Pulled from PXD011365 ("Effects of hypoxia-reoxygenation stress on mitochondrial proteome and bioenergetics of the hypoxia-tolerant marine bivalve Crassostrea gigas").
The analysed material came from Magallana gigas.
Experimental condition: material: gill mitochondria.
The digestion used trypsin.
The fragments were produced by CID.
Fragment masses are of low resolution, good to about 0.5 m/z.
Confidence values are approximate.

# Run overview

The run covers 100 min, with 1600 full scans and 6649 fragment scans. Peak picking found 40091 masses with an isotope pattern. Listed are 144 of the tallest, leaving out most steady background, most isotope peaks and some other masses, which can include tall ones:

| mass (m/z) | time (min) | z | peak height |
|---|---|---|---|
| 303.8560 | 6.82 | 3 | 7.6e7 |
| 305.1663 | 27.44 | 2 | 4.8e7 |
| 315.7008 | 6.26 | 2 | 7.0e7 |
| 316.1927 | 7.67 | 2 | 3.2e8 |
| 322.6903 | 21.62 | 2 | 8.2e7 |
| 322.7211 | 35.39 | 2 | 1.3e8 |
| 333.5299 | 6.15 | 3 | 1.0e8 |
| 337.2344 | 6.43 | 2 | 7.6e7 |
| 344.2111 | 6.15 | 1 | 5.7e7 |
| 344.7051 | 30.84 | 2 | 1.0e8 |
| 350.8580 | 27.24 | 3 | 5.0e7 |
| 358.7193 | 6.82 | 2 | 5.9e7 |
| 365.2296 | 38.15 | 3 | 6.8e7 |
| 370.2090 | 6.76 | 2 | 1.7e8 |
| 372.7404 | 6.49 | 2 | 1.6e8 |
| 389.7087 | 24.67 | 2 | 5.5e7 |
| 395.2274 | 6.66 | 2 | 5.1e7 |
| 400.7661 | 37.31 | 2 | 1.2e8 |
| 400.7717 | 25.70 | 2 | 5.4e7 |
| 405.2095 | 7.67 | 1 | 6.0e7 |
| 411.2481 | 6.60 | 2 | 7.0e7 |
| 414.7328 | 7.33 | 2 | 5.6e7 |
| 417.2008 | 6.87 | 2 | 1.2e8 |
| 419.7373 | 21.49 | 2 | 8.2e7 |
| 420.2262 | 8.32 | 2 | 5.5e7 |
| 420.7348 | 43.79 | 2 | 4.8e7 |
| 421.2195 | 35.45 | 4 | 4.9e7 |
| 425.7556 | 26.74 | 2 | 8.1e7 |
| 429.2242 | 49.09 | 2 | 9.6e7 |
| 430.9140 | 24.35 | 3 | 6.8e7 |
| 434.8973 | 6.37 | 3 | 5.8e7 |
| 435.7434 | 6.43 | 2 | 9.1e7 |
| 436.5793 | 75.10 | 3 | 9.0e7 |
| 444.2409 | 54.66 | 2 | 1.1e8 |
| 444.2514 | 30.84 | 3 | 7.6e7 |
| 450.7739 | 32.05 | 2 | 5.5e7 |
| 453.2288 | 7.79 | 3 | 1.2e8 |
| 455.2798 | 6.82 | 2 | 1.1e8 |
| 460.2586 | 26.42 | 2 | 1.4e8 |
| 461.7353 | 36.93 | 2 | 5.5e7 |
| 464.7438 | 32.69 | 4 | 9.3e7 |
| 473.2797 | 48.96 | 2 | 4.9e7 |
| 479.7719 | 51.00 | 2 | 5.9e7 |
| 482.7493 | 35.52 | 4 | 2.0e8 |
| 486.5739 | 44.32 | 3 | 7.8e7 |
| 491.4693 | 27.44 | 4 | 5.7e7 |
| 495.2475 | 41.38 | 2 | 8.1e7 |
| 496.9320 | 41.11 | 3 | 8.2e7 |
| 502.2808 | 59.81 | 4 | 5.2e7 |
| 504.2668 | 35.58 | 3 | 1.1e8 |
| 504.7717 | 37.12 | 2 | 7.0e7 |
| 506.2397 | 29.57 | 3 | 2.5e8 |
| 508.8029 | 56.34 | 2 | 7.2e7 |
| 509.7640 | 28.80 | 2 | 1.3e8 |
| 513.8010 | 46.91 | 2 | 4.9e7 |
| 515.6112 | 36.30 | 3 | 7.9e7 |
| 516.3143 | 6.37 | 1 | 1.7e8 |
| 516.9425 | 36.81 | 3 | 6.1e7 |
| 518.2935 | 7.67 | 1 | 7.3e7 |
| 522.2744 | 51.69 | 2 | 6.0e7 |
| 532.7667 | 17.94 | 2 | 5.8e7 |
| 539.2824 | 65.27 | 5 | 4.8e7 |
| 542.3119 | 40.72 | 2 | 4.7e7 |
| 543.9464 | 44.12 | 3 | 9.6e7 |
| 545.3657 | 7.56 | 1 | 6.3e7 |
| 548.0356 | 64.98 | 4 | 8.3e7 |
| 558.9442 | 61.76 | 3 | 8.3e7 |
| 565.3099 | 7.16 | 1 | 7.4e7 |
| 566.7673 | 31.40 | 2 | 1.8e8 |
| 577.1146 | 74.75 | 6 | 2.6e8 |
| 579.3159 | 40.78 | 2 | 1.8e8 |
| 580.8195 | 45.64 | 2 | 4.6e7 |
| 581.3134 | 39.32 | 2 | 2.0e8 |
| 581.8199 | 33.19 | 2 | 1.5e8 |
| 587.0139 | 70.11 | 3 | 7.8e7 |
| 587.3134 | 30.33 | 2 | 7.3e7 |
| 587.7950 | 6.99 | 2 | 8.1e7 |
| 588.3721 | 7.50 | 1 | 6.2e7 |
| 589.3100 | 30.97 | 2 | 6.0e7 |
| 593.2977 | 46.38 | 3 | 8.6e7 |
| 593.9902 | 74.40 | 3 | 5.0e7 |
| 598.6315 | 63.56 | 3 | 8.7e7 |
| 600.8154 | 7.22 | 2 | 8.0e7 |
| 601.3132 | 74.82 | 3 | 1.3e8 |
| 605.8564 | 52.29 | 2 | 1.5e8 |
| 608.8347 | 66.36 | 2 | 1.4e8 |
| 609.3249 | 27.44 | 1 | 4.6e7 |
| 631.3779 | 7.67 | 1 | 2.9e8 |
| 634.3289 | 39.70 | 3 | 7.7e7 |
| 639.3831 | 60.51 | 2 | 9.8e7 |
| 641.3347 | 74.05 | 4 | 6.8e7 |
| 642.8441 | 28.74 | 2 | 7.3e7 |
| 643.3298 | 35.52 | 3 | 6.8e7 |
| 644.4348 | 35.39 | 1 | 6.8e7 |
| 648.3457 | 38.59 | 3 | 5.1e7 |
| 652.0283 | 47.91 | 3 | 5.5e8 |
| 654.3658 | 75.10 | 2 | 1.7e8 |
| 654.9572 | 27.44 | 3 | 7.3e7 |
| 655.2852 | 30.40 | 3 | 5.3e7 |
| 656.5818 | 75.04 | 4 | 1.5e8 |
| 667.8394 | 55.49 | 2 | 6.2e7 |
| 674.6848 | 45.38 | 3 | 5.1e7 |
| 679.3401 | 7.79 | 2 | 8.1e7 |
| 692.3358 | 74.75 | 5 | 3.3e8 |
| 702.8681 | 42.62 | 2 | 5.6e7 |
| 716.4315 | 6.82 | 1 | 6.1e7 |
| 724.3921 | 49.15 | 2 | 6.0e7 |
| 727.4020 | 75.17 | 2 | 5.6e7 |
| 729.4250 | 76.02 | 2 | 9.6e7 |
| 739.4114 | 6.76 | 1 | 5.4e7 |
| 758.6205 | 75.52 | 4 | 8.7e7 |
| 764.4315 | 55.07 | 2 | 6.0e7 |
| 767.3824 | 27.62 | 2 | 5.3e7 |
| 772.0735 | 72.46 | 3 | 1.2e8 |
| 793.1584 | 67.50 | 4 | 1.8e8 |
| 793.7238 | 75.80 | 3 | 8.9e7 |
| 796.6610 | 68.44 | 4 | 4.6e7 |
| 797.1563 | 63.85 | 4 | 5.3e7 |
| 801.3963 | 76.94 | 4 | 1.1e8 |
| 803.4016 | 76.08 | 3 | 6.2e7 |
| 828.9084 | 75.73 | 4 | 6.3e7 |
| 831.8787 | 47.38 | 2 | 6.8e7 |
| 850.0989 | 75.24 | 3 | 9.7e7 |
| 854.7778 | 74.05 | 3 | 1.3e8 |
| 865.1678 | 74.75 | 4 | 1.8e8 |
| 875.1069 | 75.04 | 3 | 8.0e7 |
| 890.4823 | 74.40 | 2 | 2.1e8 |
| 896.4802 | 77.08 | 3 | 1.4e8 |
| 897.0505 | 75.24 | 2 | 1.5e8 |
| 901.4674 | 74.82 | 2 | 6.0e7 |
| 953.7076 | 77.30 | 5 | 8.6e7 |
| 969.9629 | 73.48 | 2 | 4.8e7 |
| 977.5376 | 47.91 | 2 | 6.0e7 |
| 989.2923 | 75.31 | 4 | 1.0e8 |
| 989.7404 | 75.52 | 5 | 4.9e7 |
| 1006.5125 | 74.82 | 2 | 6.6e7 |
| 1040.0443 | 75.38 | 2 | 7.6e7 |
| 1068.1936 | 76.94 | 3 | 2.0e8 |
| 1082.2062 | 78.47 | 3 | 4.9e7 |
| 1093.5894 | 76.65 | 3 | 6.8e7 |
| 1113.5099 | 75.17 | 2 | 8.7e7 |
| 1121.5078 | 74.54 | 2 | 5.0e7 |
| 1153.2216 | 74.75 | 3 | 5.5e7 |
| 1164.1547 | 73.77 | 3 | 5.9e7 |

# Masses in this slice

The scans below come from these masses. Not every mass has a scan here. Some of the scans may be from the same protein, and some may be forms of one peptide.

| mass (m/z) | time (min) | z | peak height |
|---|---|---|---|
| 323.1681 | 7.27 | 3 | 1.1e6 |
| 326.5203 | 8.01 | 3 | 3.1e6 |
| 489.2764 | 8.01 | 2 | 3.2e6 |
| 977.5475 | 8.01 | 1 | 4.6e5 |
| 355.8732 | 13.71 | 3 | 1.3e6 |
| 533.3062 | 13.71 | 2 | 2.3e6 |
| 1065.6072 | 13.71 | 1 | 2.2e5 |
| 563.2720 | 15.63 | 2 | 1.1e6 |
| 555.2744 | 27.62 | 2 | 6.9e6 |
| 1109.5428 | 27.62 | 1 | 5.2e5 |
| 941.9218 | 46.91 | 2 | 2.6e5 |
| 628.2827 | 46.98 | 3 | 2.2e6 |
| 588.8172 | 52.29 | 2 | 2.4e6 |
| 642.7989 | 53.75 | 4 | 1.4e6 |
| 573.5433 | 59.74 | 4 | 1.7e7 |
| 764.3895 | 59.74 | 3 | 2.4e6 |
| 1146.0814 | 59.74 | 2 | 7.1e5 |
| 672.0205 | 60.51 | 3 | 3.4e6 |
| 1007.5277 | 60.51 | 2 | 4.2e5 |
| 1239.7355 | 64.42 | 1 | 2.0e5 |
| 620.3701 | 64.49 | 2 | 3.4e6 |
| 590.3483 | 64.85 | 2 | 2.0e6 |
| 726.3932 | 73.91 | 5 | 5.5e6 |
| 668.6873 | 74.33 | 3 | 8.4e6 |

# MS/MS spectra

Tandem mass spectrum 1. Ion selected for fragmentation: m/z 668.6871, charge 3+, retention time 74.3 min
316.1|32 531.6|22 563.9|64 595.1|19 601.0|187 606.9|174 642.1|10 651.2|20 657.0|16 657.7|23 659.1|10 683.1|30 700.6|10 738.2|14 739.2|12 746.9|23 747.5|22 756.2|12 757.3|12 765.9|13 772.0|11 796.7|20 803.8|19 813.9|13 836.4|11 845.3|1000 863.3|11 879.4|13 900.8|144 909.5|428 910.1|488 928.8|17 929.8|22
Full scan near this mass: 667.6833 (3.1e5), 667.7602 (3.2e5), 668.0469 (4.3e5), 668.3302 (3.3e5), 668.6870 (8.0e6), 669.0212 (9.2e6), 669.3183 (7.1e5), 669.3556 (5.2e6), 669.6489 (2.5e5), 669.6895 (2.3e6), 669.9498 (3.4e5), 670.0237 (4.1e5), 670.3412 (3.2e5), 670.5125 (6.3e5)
Proposed peptide: SVEPVQDTTLLVHFFGSK
Assignment confidence: 0.90
Lower-ranked matches: none in contention
Protein: EF-hand domain-containing protein (A0A8W8LHV3, Magallana gigas)
What each peak is: 316.1 is b3, 531.6 is y14(3+), 563.9 is y15(3+), 601.0 is y16-H2O(3+) or y16-NH3(3+), 606.9 is y16(3+), 683.1 is y12(2+), 746.9 is y13(2+), 845.3 is y15(2+), 900.8 is y16-H2O(2+) or y16-NH3(2+), 909.5 is y16(2+), 929.8 is b17(2+)

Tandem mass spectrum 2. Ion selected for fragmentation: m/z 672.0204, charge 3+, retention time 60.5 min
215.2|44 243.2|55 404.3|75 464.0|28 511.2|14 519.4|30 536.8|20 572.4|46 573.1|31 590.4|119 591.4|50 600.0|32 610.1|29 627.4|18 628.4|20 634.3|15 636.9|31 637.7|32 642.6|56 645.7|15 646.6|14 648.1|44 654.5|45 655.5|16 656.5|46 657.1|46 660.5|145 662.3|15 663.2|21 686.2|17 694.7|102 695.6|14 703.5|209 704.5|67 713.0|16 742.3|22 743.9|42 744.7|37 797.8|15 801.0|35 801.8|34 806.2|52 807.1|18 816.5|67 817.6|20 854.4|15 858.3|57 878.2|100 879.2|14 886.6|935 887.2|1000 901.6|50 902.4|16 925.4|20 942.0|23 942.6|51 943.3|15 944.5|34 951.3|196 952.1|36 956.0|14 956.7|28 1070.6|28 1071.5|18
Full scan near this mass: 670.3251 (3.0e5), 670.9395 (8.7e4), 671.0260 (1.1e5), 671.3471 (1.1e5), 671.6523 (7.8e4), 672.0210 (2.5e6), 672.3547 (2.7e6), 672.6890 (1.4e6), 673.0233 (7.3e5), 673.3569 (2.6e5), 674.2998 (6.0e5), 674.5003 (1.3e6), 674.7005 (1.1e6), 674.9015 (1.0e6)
Proposed peptide: LEGNNVDEAKQILADSGLK
Assignment confidence: 0.99
Lower-ranked matches: none in contention
Protein: Succinate--CoA ligase [GDP-forming] subunit beta, mitochondrial (A0A8W8LVV8, Magallana gigas)
What each peak is: 215.2 is a2, 404.3 is y4, 519.4 is y5, 536.8 is y10(2+), 590.4 is y6, 591.4 is y6+i, 600.0 is b11(2+), 627.4 is b6, 636.9 is y12(2+), 656.5 is b12(2+), 694.7 is y13(2+), 703.5 is y7, 704.5 is y7+i, 742.3 is b7, 743.9 is y14(2+), 801.0 is y15(2+), 806.2 is b15(2+), 816.5 is y8, 817.6 is y8+i, 858.3 is y16(2+), 878.2 is b17(2+), 886.6 is y17(2+), 944.5 is y9, 951.3 is y18(2+), 1070.6 is b10, 1071.5 is b10+i

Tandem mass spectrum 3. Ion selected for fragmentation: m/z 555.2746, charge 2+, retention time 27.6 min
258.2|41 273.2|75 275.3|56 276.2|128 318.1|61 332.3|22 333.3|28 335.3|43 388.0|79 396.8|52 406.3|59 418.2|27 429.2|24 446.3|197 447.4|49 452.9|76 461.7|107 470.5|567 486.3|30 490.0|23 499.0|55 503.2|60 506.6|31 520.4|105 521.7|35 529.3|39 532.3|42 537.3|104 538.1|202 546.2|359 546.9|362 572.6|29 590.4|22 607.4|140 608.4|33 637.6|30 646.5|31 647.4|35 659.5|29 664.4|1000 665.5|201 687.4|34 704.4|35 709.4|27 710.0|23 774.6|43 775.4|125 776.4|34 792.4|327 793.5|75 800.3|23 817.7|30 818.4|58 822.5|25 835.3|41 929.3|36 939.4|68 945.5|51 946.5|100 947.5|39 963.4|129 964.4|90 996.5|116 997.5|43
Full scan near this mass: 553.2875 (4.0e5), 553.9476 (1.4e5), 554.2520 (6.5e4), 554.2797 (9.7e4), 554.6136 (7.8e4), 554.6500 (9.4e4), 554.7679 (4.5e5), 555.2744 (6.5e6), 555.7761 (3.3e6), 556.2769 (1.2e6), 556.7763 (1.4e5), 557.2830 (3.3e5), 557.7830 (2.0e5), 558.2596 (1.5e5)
Proposed peptide: LGFQGSNMQK
Assignment confidence: 0.99
Lower-ranked matches: none in contention
Protein: Succinate--CoA ligase [GDP-forming] subunit beta, mitochondrial (A0A8W8LVV8, Magallana gigas)
What each peak is: 258.2 is y2-NH3, 275.3 is y2, 318.1 is b3, 396.8 is y7(2+), 406.3 is y3, 429.2 is b4-NH3, 446.3 is b4, 447.4 is b4+i, 470.5 is y8(2+), 486.3 is b5-NH3, 520.4 is y4, 546.2 is precursor-H2O(2+), 607.4 is y5, 608.4 is y5+i, 664.4 is y6, 665.5 is y6+i, 687.4 is b7-NH3, 704.4 is b7, 775.4 is y7-NH3, 776.4 is y7-NH3+i, 792.4 is y7, 793.5 is y7+i, 818.4 is b8-NH3, 835.3 is b8, 939.4 is y8, 945.5 is b9-H2O, 946.5 is b9-NH3, 947.5 is b9-NH3+i, 963.4 is b9, 964.4 is b9+i, 996.5 is y9, 997.5 is y9+i

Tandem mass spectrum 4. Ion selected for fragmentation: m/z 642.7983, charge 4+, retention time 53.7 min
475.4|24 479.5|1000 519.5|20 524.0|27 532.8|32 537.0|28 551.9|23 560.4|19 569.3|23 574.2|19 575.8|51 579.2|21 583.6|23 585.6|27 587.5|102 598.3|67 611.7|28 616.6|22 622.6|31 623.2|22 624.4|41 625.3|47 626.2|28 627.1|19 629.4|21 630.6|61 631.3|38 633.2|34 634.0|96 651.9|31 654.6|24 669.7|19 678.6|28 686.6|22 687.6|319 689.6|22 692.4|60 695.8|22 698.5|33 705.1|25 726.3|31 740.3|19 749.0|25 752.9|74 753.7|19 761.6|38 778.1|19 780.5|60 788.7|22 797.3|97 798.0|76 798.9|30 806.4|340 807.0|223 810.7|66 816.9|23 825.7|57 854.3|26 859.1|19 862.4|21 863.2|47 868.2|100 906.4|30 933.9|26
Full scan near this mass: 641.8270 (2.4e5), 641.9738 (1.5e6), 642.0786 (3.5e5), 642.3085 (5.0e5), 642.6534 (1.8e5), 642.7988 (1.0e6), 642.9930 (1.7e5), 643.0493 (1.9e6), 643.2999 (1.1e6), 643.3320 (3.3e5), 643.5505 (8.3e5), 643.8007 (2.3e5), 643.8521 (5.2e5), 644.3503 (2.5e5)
Proposed peptide: QKEVFAMDDMAETDPREIEASR
Assignment confidence: 0.99
Lower-ranked matches: none in contention
Protein: Succinate--CoA ligase [GDP-forming] subunit beta, mitochondrial (A0A8W8LVV8, Magallana gigas)
What each peak is: 479.5 is y8(2+), 587.5 is y10(2+), 634.0 is b11(2+), 687.6 is y12(2+), 797.3 is b14-H2O(2+), 806.4 is b14(2+), 868.2 is y15(2+)

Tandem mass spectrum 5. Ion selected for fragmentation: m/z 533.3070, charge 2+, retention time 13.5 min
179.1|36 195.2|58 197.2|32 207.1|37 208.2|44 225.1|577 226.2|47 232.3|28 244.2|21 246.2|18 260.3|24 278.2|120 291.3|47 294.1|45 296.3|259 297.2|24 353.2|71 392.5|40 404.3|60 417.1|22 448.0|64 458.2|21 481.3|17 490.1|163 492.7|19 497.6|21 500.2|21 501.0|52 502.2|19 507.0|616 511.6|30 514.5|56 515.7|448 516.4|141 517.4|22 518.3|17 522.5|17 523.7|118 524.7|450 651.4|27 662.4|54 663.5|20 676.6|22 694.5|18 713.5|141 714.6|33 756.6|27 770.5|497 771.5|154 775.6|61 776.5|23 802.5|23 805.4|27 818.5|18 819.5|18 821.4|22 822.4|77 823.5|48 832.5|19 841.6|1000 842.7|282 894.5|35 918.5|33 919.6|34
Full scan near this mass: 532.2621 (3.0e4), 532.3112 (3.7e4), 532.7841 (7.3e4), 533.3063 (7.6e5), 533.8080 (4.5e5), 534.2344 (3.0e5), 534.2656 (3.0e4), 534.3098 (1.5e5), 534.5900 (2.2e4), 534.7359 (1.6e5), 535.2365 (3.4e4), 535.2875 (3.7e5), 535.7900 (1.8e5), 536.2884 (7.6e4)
Proposed peptide: SHAGPVIIGSK
Assignment confidence: 0.99
Lower-ranked matches: none in contention
Protein: Succinate--CoA ligase [GDP-forming] subunit beta, mitochondrial (A0A8W8LVV8, Magallana gigas)
What each peak is: 197.2 is a2, 207.1 is b2-H2O, 225.1 is b2, 278.2 is b3-H2O, 291.3 is y3, 296.3 is b3, 353.2 is b4, 404.3 is y4, 490.1 is y10(2+), 524.7 is precursor-H2O(2+), 662.4 is b7, 663.5 is b7+i, 713.5 is y7, 714.6 is y7+i, 770.5 is y8, 771.5 is y8+i, 775.6 is b8, 776.5 is b8+i, 832.5 is b9, 841.6 is y9, 842.7 is y9+i, 919.6 is b10

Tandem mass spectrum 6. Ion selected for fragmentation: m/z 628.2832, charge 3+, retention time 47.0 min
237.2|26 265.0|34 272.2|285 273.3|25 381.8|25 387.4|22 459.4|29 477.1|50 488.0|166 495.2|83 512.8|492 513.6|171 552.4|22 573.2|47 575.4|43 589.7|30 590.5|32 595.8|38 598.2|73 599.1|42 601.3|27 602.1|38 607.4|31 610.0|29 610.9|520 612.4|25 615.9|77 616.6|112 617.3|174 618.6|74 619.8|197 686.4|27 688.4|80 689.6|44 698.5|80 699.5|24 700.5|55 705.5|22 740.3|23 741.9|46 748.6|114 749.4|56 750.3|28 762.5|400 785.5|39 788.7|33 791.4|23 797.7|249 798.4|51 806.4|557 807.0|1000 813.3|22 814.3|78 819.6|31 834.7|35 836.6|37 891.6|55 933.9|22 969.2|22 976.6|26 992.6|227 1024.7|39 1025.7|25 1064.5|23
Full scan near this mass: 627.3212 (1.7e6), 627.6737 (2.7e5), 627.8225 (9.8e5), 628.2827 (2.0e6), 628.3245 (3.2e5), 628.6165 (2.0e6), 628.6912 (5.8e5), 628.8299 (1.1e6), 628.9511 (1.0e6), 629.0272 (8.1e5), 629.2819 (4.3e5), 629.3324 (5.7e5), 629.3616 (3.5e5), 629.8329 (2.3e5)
Proposed peptide: QKEVFAMDDMAETDPR
Assignment confidence: 0.99
Lower-ranked matches: none in contention
Protein: Succinate--CoA ligase [GDP-forming] subunit beta, mitochondrial (A0A8W8LVV8, Magallana gigas)
What each peak is: 272.2 is y2, 387.4 is y3, 488.0 is y4, 617.3 is y5, 686.4 is b6-NH3, 688.4 is y6, 689.6 is y6+i, 698.5 is b12(2+), 797.7 is b14-H2O(2+) or b14-NH3(2+), 806.4 is b14(2+), 1064.5 is b9

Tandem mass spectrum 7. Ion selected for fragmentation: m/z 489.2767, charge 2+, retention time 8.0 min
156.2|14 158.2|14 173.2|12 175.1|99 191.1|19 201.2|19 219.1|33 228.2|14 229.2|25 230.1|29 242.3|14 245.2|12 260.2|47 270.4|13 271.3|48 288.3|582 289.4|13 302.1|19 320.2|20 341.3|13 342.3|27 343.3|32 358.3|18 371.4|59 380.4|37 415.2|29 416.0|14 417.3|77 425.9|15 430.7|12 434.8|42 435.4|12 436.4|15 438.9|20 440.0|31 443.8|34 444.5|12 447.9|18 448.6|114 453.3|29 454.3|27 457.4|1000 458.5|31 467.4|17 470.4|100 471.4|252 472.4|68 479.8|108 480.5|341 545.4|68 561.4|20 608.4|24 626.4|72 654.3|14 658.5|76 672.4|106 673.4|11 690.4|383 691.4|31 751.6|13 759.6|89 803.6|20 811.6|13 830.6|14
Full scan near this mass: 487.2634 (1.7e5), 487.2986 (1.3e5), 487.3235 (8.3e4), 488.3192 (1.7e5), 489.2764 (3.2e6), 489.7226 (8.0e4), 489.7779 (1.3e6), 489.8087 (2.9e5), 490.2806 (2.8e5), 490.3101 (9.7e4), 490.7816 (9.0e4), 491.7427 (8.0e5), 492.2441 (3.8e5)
Proposed peptide: M[Oxidation]ATLKEIR
Assignment confidence: 0.99
Lower-ranked matches: none in contention
Protein: F-ATPase gamma subunit (A0A8W8LM86, Magallana gigas)
What each peak is: 175.1 is y1, 219.1 is b2, 271.3 is y2-NH3, 288.3 is y2, 320.2 is b3, 380.4 is y6(2+), 415.2 is b4-H2O, 417.3 is y3, 480.5 is precursor-H2O(2+), 545.4 is y4, 561.4 is b5, 658.5 is y5, 672.4 is b6-H2O, 690.4 is b6, 691.4 is b6+i, 759.6 is y6, 803.6 is b7

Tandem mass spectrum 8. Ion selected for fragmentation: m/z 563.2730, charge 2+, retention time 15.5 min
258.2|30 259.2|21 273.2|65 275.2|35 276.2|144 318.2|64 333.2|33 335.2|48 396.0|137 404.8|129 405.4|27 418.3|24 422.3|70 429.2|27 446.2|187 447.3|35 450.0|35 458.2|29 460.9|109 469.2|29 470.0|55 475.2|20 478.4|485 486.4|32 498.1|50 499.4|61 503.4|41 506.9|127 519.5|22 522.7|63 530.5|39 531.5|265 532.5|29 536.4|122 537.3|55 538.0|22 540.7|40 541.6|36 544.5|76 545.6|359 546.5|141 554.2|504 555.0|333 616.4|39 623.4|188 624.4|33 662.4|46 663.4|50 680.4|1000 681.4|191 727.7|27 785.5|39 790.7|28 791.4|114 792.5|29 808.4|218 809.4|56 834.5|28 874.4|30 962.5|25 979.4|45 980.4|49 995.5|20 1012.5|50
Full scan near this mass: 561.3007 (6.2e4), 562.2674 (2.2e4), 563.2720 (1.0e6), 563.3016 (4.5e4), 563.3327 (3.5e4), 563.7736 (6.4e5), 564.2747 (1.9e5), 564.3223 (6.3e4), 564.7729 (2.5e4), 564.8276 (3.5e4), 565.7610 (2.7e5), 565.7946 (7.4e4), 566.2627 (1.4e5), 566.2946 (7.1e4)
Relative to scan 3, the neutral mass is about 16.00 Da heavier. Shared peaks include scan 3's b3, b4 and y2. Shifted by that mass: that scan's b9 to 979.4, y3 to 422.3, y4 to 536.4, y5 to 623.4, y6 to 680.4.
Proposed peptide: LGFQGSNM[Oxidation]QK
Assignment confidence: 0.99
Lower-ranked matches: none in contention
Protein: Succinate--CoA ligase [GDP-forming] subunit beta, mitochondrial (A0A8W8LVV8, Magallana gigas)
What each peak is: 258.2 is y2-NH3, 275.2 is y2, 318.2 is b3, 396.0 is y7-H2O(2+), 404.8 is y7(2+), 418.3 is a4, 422.3 is y3, 429.2 is b4-NH3, 446.2 is b4, 447.3 is b4+i, 478.4 is y8(2+), 503.4 is b5, 506.9 is y9(2+), 536.4 is y4, 537.3 is y4+i, 554.2 is precursor-H2O(2+), 623.4 is y5, 624.4 is y5+i, 662.4 is y6-H2O, 663.4 is y6-NH3, 680.4 is y6, 681.4 is y6+i, 791.4 is y7-NH3, 792.5 is y7-NH3+i, 808.4 is y7, 809.4 is y7+i, 834.5 is b8-NH3, 962.5 is b9-NH3, 979.4 is b9, 995.5 is y9-NH3, 1012.5 is y9

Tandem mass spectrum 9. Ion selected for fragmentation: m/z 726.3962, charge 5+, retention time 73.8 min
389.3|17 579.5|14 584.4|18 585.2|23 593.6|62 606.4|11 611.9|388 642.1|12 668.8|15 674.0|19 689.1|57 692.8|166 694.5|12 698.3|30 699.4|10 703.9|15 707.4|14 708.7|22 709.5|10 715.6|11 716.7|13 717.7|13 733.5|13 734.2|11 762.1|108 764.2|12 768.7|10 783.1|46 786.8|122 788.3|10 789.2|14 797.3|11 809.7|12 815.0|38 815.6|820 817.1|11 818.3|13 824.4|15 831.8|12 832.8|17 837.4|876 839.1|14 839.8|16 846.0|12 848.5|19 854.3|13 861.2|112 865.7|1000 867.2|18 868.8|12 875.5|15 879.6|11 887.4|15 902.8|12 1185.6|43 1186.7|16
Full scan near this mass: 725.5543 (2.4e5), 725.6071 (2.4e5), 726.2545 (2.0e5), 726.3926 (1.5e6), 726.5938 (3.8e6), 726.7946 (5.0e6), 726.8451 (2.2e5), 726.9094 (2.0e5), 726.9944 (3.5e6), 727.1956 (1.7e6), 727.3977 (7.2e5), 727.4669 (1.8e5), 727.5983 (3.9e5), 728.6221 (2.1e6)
Proposed peptide: GLLSDVLPYKVPGVADTVVKDNGIRPSTIEQMSK picked at isotope +1
Assignment confidence: 0.40
Lower-ranked matches: GLLSDVLPYKVPGVADTVVKDN[Deamidated]GIRPSTIEQMSK, 0.20
Protein: acetyl-CoA C-acyltransferase (A0A8W8KQB7, Magallana gigas), if the peptide is right
What each peak is, taking the likeliest candidate: 585.2 is b6, 593.6 is b11(2+), 698.3 is b7, 699.4 is b7+i, 815.0 is y23(3+), 1185.6 is b11, 1186.7 is b11+i

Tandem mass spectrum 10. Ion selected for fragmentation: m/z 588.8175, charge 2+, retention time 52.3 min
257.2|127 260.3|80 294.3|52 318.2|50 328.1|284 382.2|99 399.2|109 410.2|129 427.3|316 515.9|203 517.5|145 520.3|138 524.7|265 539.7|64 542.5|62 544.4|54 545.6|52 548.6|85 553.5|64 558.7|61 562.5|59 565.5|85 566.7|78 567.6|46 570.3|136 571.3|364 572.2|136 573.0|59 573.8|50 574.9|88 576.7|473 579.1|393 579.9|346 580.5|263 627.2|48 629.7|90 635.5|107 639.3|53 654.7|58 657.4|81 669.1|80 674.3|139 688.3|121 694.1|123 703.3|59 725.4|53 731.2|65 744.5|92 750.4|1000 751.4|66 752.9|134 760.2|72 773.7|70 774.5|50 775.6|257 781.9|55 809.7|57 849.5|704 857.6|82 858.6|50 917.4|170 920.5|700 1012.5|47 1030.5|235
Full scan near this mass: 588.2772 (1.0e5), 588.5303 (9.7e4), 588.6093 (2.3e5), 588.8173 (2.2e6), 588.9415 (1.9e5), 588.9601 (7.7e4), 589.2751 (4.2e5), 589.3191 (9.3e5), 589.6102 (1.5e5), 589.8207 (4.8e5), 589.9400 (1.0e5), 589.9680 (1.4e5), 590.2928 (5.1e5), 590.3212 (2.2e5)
Proposed peptide: AGQAVDDFILK
Assignment confidence: 0.99
Lower-ranked matches: none in contention
Protein: 6-phosphogluconate dehydrogenase, decarboxylating (CGI_10026515, K1RH70, Magallana gigas)
What each peak is: 257.2 is b3, 260.3 is y2, 318.2 is y5(2+), 328.1 is b4, 410.2 is b5-NH3, 427.3 is b5, 520.3 is y4, 524.7 is y9(2+), 553.5 is y10(2+), 635.5 is y5, 639.3 is b7-H2O, 657.4 is b7, 750.4 is y6, 751.4 is y6+i, 849.5 is y7, 917.4 is b9, 920.5 is y8, 1012.5 is b10-H2O, 1030.5 is b10

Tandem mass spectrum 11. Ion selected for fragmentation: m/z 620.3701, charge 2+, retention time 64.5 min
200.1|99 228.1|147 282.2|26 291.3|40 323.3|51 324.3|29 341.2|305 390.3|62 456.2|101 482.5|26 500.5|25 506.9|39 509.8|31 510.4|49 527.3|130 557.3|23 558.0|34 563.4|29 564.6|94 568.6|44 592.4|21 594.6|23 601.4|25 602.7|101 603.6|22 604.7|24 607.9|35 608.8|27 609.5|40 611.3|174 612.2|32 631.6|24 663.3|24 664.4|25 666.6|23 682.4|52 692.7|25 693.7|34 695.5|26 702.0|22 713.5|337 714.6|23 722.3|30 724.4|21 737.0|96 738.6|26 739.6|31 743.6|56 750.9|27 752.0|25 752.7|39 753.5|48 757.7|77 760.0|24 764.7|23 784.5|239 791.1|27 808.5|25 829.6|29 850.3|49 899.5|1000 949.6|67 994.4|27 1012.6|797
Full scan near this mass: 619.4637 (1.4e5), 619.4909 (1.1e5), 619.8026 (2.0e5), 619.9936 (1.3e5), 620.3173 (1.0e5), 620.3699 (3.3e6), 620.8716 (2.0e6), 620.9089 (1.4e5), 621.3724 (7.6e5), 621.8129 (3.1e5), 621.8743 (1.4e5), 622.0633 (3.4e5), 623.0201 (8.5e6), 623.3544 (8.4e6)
Proposed peptide: NLLDAPLIVGSK
Assignment confidence: 0.99
Lower-ranked matches: none in contention
Protein: Dolichyl-diphosphooligosaccharide--protein glycosyltransferase 48 kDa subunit (A0A8W8K5P7, Magallana gigas)
What each peak is: 200.1 is a2, 228.1 is b2, 291.3 is y3, 323.3 is b3-H2O, 341.2 is b3, 390.3 is y4, 456.2 is b4, 527.3 is b5, 563.4 is y11(2+), 611.3 is precursor-H2O(2+), 695.5 is y7-H2O, 713.5 is y7, 714.6 is y7+i, 784.5 is y8, 899.5 is y9, 949.6 is b9, 1012.6 is y10

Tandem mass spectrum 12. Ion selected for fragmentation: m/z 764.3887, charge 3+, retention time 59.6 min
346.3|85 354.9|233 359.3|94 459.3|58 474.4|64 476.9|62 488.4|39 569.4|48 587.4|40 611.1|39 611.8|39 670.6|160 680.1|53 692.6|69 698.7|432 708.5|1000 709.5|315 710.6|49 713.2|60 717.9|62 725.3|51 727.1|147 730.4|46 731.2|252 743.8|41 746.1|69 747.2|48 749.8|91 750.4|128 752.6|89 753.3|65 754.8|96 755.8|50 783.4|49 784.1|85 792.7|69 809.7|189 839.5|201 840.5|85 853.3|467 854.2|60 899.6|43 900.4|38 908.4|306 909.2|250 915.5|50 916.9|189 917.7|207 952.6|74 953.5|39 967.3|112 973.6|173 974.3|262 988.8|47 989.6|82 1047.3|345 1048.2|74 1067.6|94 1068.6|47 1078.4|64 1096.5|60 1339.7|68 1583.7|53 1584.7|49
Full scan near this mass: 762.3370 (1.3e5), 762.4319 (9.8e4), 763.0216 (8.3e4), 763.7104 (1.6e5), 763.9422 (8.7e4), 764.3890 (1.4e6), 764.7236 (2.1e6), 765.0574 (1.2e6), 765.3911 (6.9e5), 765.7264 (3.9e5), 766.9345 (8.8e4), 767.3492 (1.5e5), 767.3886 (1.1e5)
Proposed peptide: TPFLQSGTTYKDLMPHDLAR
Assignment confidence: 0.99
Lower-ranked matches: none in contention
Protein: acetyl-CoA C-acyltransferase (A0A8W8KQB7, Magallana gigas)
What each peak is: 346.3 is b3, 354.9 is y6(2+), 359.3 is y3, 459.3 is b4, 474.4 is y4, 476.9 is y8(2+), 569.4 is b5-H2O, 587.4 is b5, 670.6 is b12(2+), 680.1 is y11(2+), 698.7 is y18(3+), 708.5 is y6, 709.5 is y6+i, 717.9 is b13-H2O(2+), 727.1 is b13(2+), 730.4 is y12(2+), 792.7 is b14(2+), 809.7 is y14(2+), 839.5 is y7, 840.5 is y7+i, 853.3 is y15(2+), 915.5 is b9-H2O, 916.9 is y16(2+), 952.6 is y8, 953.5 is y8+i, 967.3 is b17(2+), 973.6 is y17(2+), 1047.3 is y18(2+), 1067.6 is y9, 1068.6 is y9+i, 1096.5 is b10, 1339.7 is b12, 1583.7 is b14, 1584.7 is b14+i

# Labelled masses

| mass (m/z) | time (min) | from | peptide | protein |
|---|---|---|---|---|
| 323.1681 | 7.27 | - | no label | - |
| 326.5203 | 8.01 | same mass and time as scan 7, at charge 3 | M[Oxidation]ATLKEIR | F-ATPase gamma subunit (A0A8W8LM86) |
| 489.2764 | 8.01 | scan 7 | M[Oxidation]ATLKEIR | F-ATPase gamma subunit (A0A8W8LM86) |
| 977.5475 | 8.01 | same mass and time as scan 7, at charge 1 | M[Oxidation]ATLKEIR | F-ATPase gamma subunit (A0A8W8LM86) |
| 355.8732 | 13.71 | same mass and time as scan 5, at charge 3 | SHAGPVIIGSK | Succinate--CoA ligase [GDP-forming] subunit beta, mitochondrial (A0A8W8LVV8) |
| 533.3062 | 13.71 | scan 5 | SHAGPVIIGSK | Succinate--CoA ligase [GDP-forming] subunit beta, mitochondrial (A0A8W8LVV8) |
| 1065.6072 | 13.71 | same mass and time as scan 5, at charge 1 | SHAGPVIIGSK | Succinate--CoA ligase [GDP-forming] subunit beta, mitochondrial (A0A8W8LVV8) |
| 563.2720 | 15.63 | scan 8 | LGFQGSNM[Oxidation]QK | Succinate--CoA ligase [GDP-forming] subunit beta, mitochondrial (A0A8W8LVV8) |
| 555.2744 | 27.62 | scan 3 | LGFQGSNMQK | Succinate--CoA ligase [GDP-forming] subunit beta, mitochondrial (A0A8W8LVV8) |
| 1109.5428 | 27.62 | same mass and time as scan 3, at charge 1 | LGFQGSNMQK | Succinate--CoA ligase [GDP-forming] subunit beta, mitochondrial (A0A8W8LVV8) |
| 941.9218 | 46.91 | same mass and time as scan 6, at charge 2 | QKEVFAMDDMAETDPR | Succinate--CoA ligase [GDP-forming] subunit beta, mitochondrial (A0A8W8LVV8) |
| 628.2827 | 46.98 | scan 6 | QKEVFAMDDMAETDPR | Succinate--CoA ligase [GDP-forming] subunit beta, mitochondrial (A0A8W8LVV8) |
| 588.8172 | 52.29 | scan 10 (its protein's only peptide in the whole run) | AGQAVDDFILK | 6-phosphogluconate dehydrogenase, decarboxylating (K1RH70) (rests on one peptide) |
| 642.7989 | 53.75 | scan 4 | QKEVFAMDDMAETDPREIEASR | Succinate--CoA ligase [GDP-forming] subunit beta, mitochondrial (A0A8W8LVV8) |
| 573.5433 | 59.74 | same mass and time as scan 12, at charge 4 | TPFLQSGTTYKDLMPHDLAR | acetyl-CoA C-acyltransferase (A0A8W8KQB7) |
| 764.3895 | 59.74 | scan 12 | TPFLQSGTTYKDLMPHDLAR | acetyl-CoA C-acyltransferase (A0A8W8KQB7) |
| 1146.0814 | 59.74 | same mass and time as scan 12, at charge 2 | TPFLQSGTTYKDLMPHDLAR | acetyl-CoA C-acyltransferase (A0A8W8KQB7) |
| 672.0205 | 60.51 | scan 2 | LEGNNVDEAKQILADSGLK | Succinate--CoA ligase [GDP-forming] subunit beta, mitochondrial (A0A8W8LVV8) |
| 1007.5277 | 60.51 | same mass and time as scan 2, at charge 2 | LEGNNVDEAKQILADSGLK | Succinate--CoA ligase [GDP-forming] subunit beta, mitochondrial (A0A8W8LVV8) |
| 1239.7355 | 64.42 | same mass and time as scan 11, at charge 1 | NLLDAPLIVGSK | Dolichyl-diphosphooligosaccharide--protein glycosyltransferase 48 kDa subunit (A0A8W8K5P7) |
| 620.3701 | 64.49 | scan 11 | NLLDAPLIVGSK | Dolichyl-diphosphooligosaccharide--protein glycosyltransferase 48 kDa subunit (A0A8W8K5P7) |
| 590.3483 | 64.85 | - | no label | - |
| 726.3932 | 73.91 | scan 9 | GLLSDVLPYKVPGVADTVVKDNGIRPSTIEQMSK picked at isotope +1 (only a guess) | acetyl-CoA C-acyltransferase (A0A8W8KQB7), if the peptide is right |
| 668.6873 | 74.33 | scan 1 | SVEPVQDTTLLVHFFGSK | EF-hand domain-containing protein (A0A8W8LHV3) |

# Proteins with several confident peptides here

- Scans 2, 3, 4, 5, 6 and 8: 5 peptides of Succinate--CoA ligase [GDP-forming] subunit beta, mitochondrial (A0A8W8LVV8, Magallana gigas). These scans cover residues 165-175, 215-224, 274-295 and 397-415 of its 436 residues.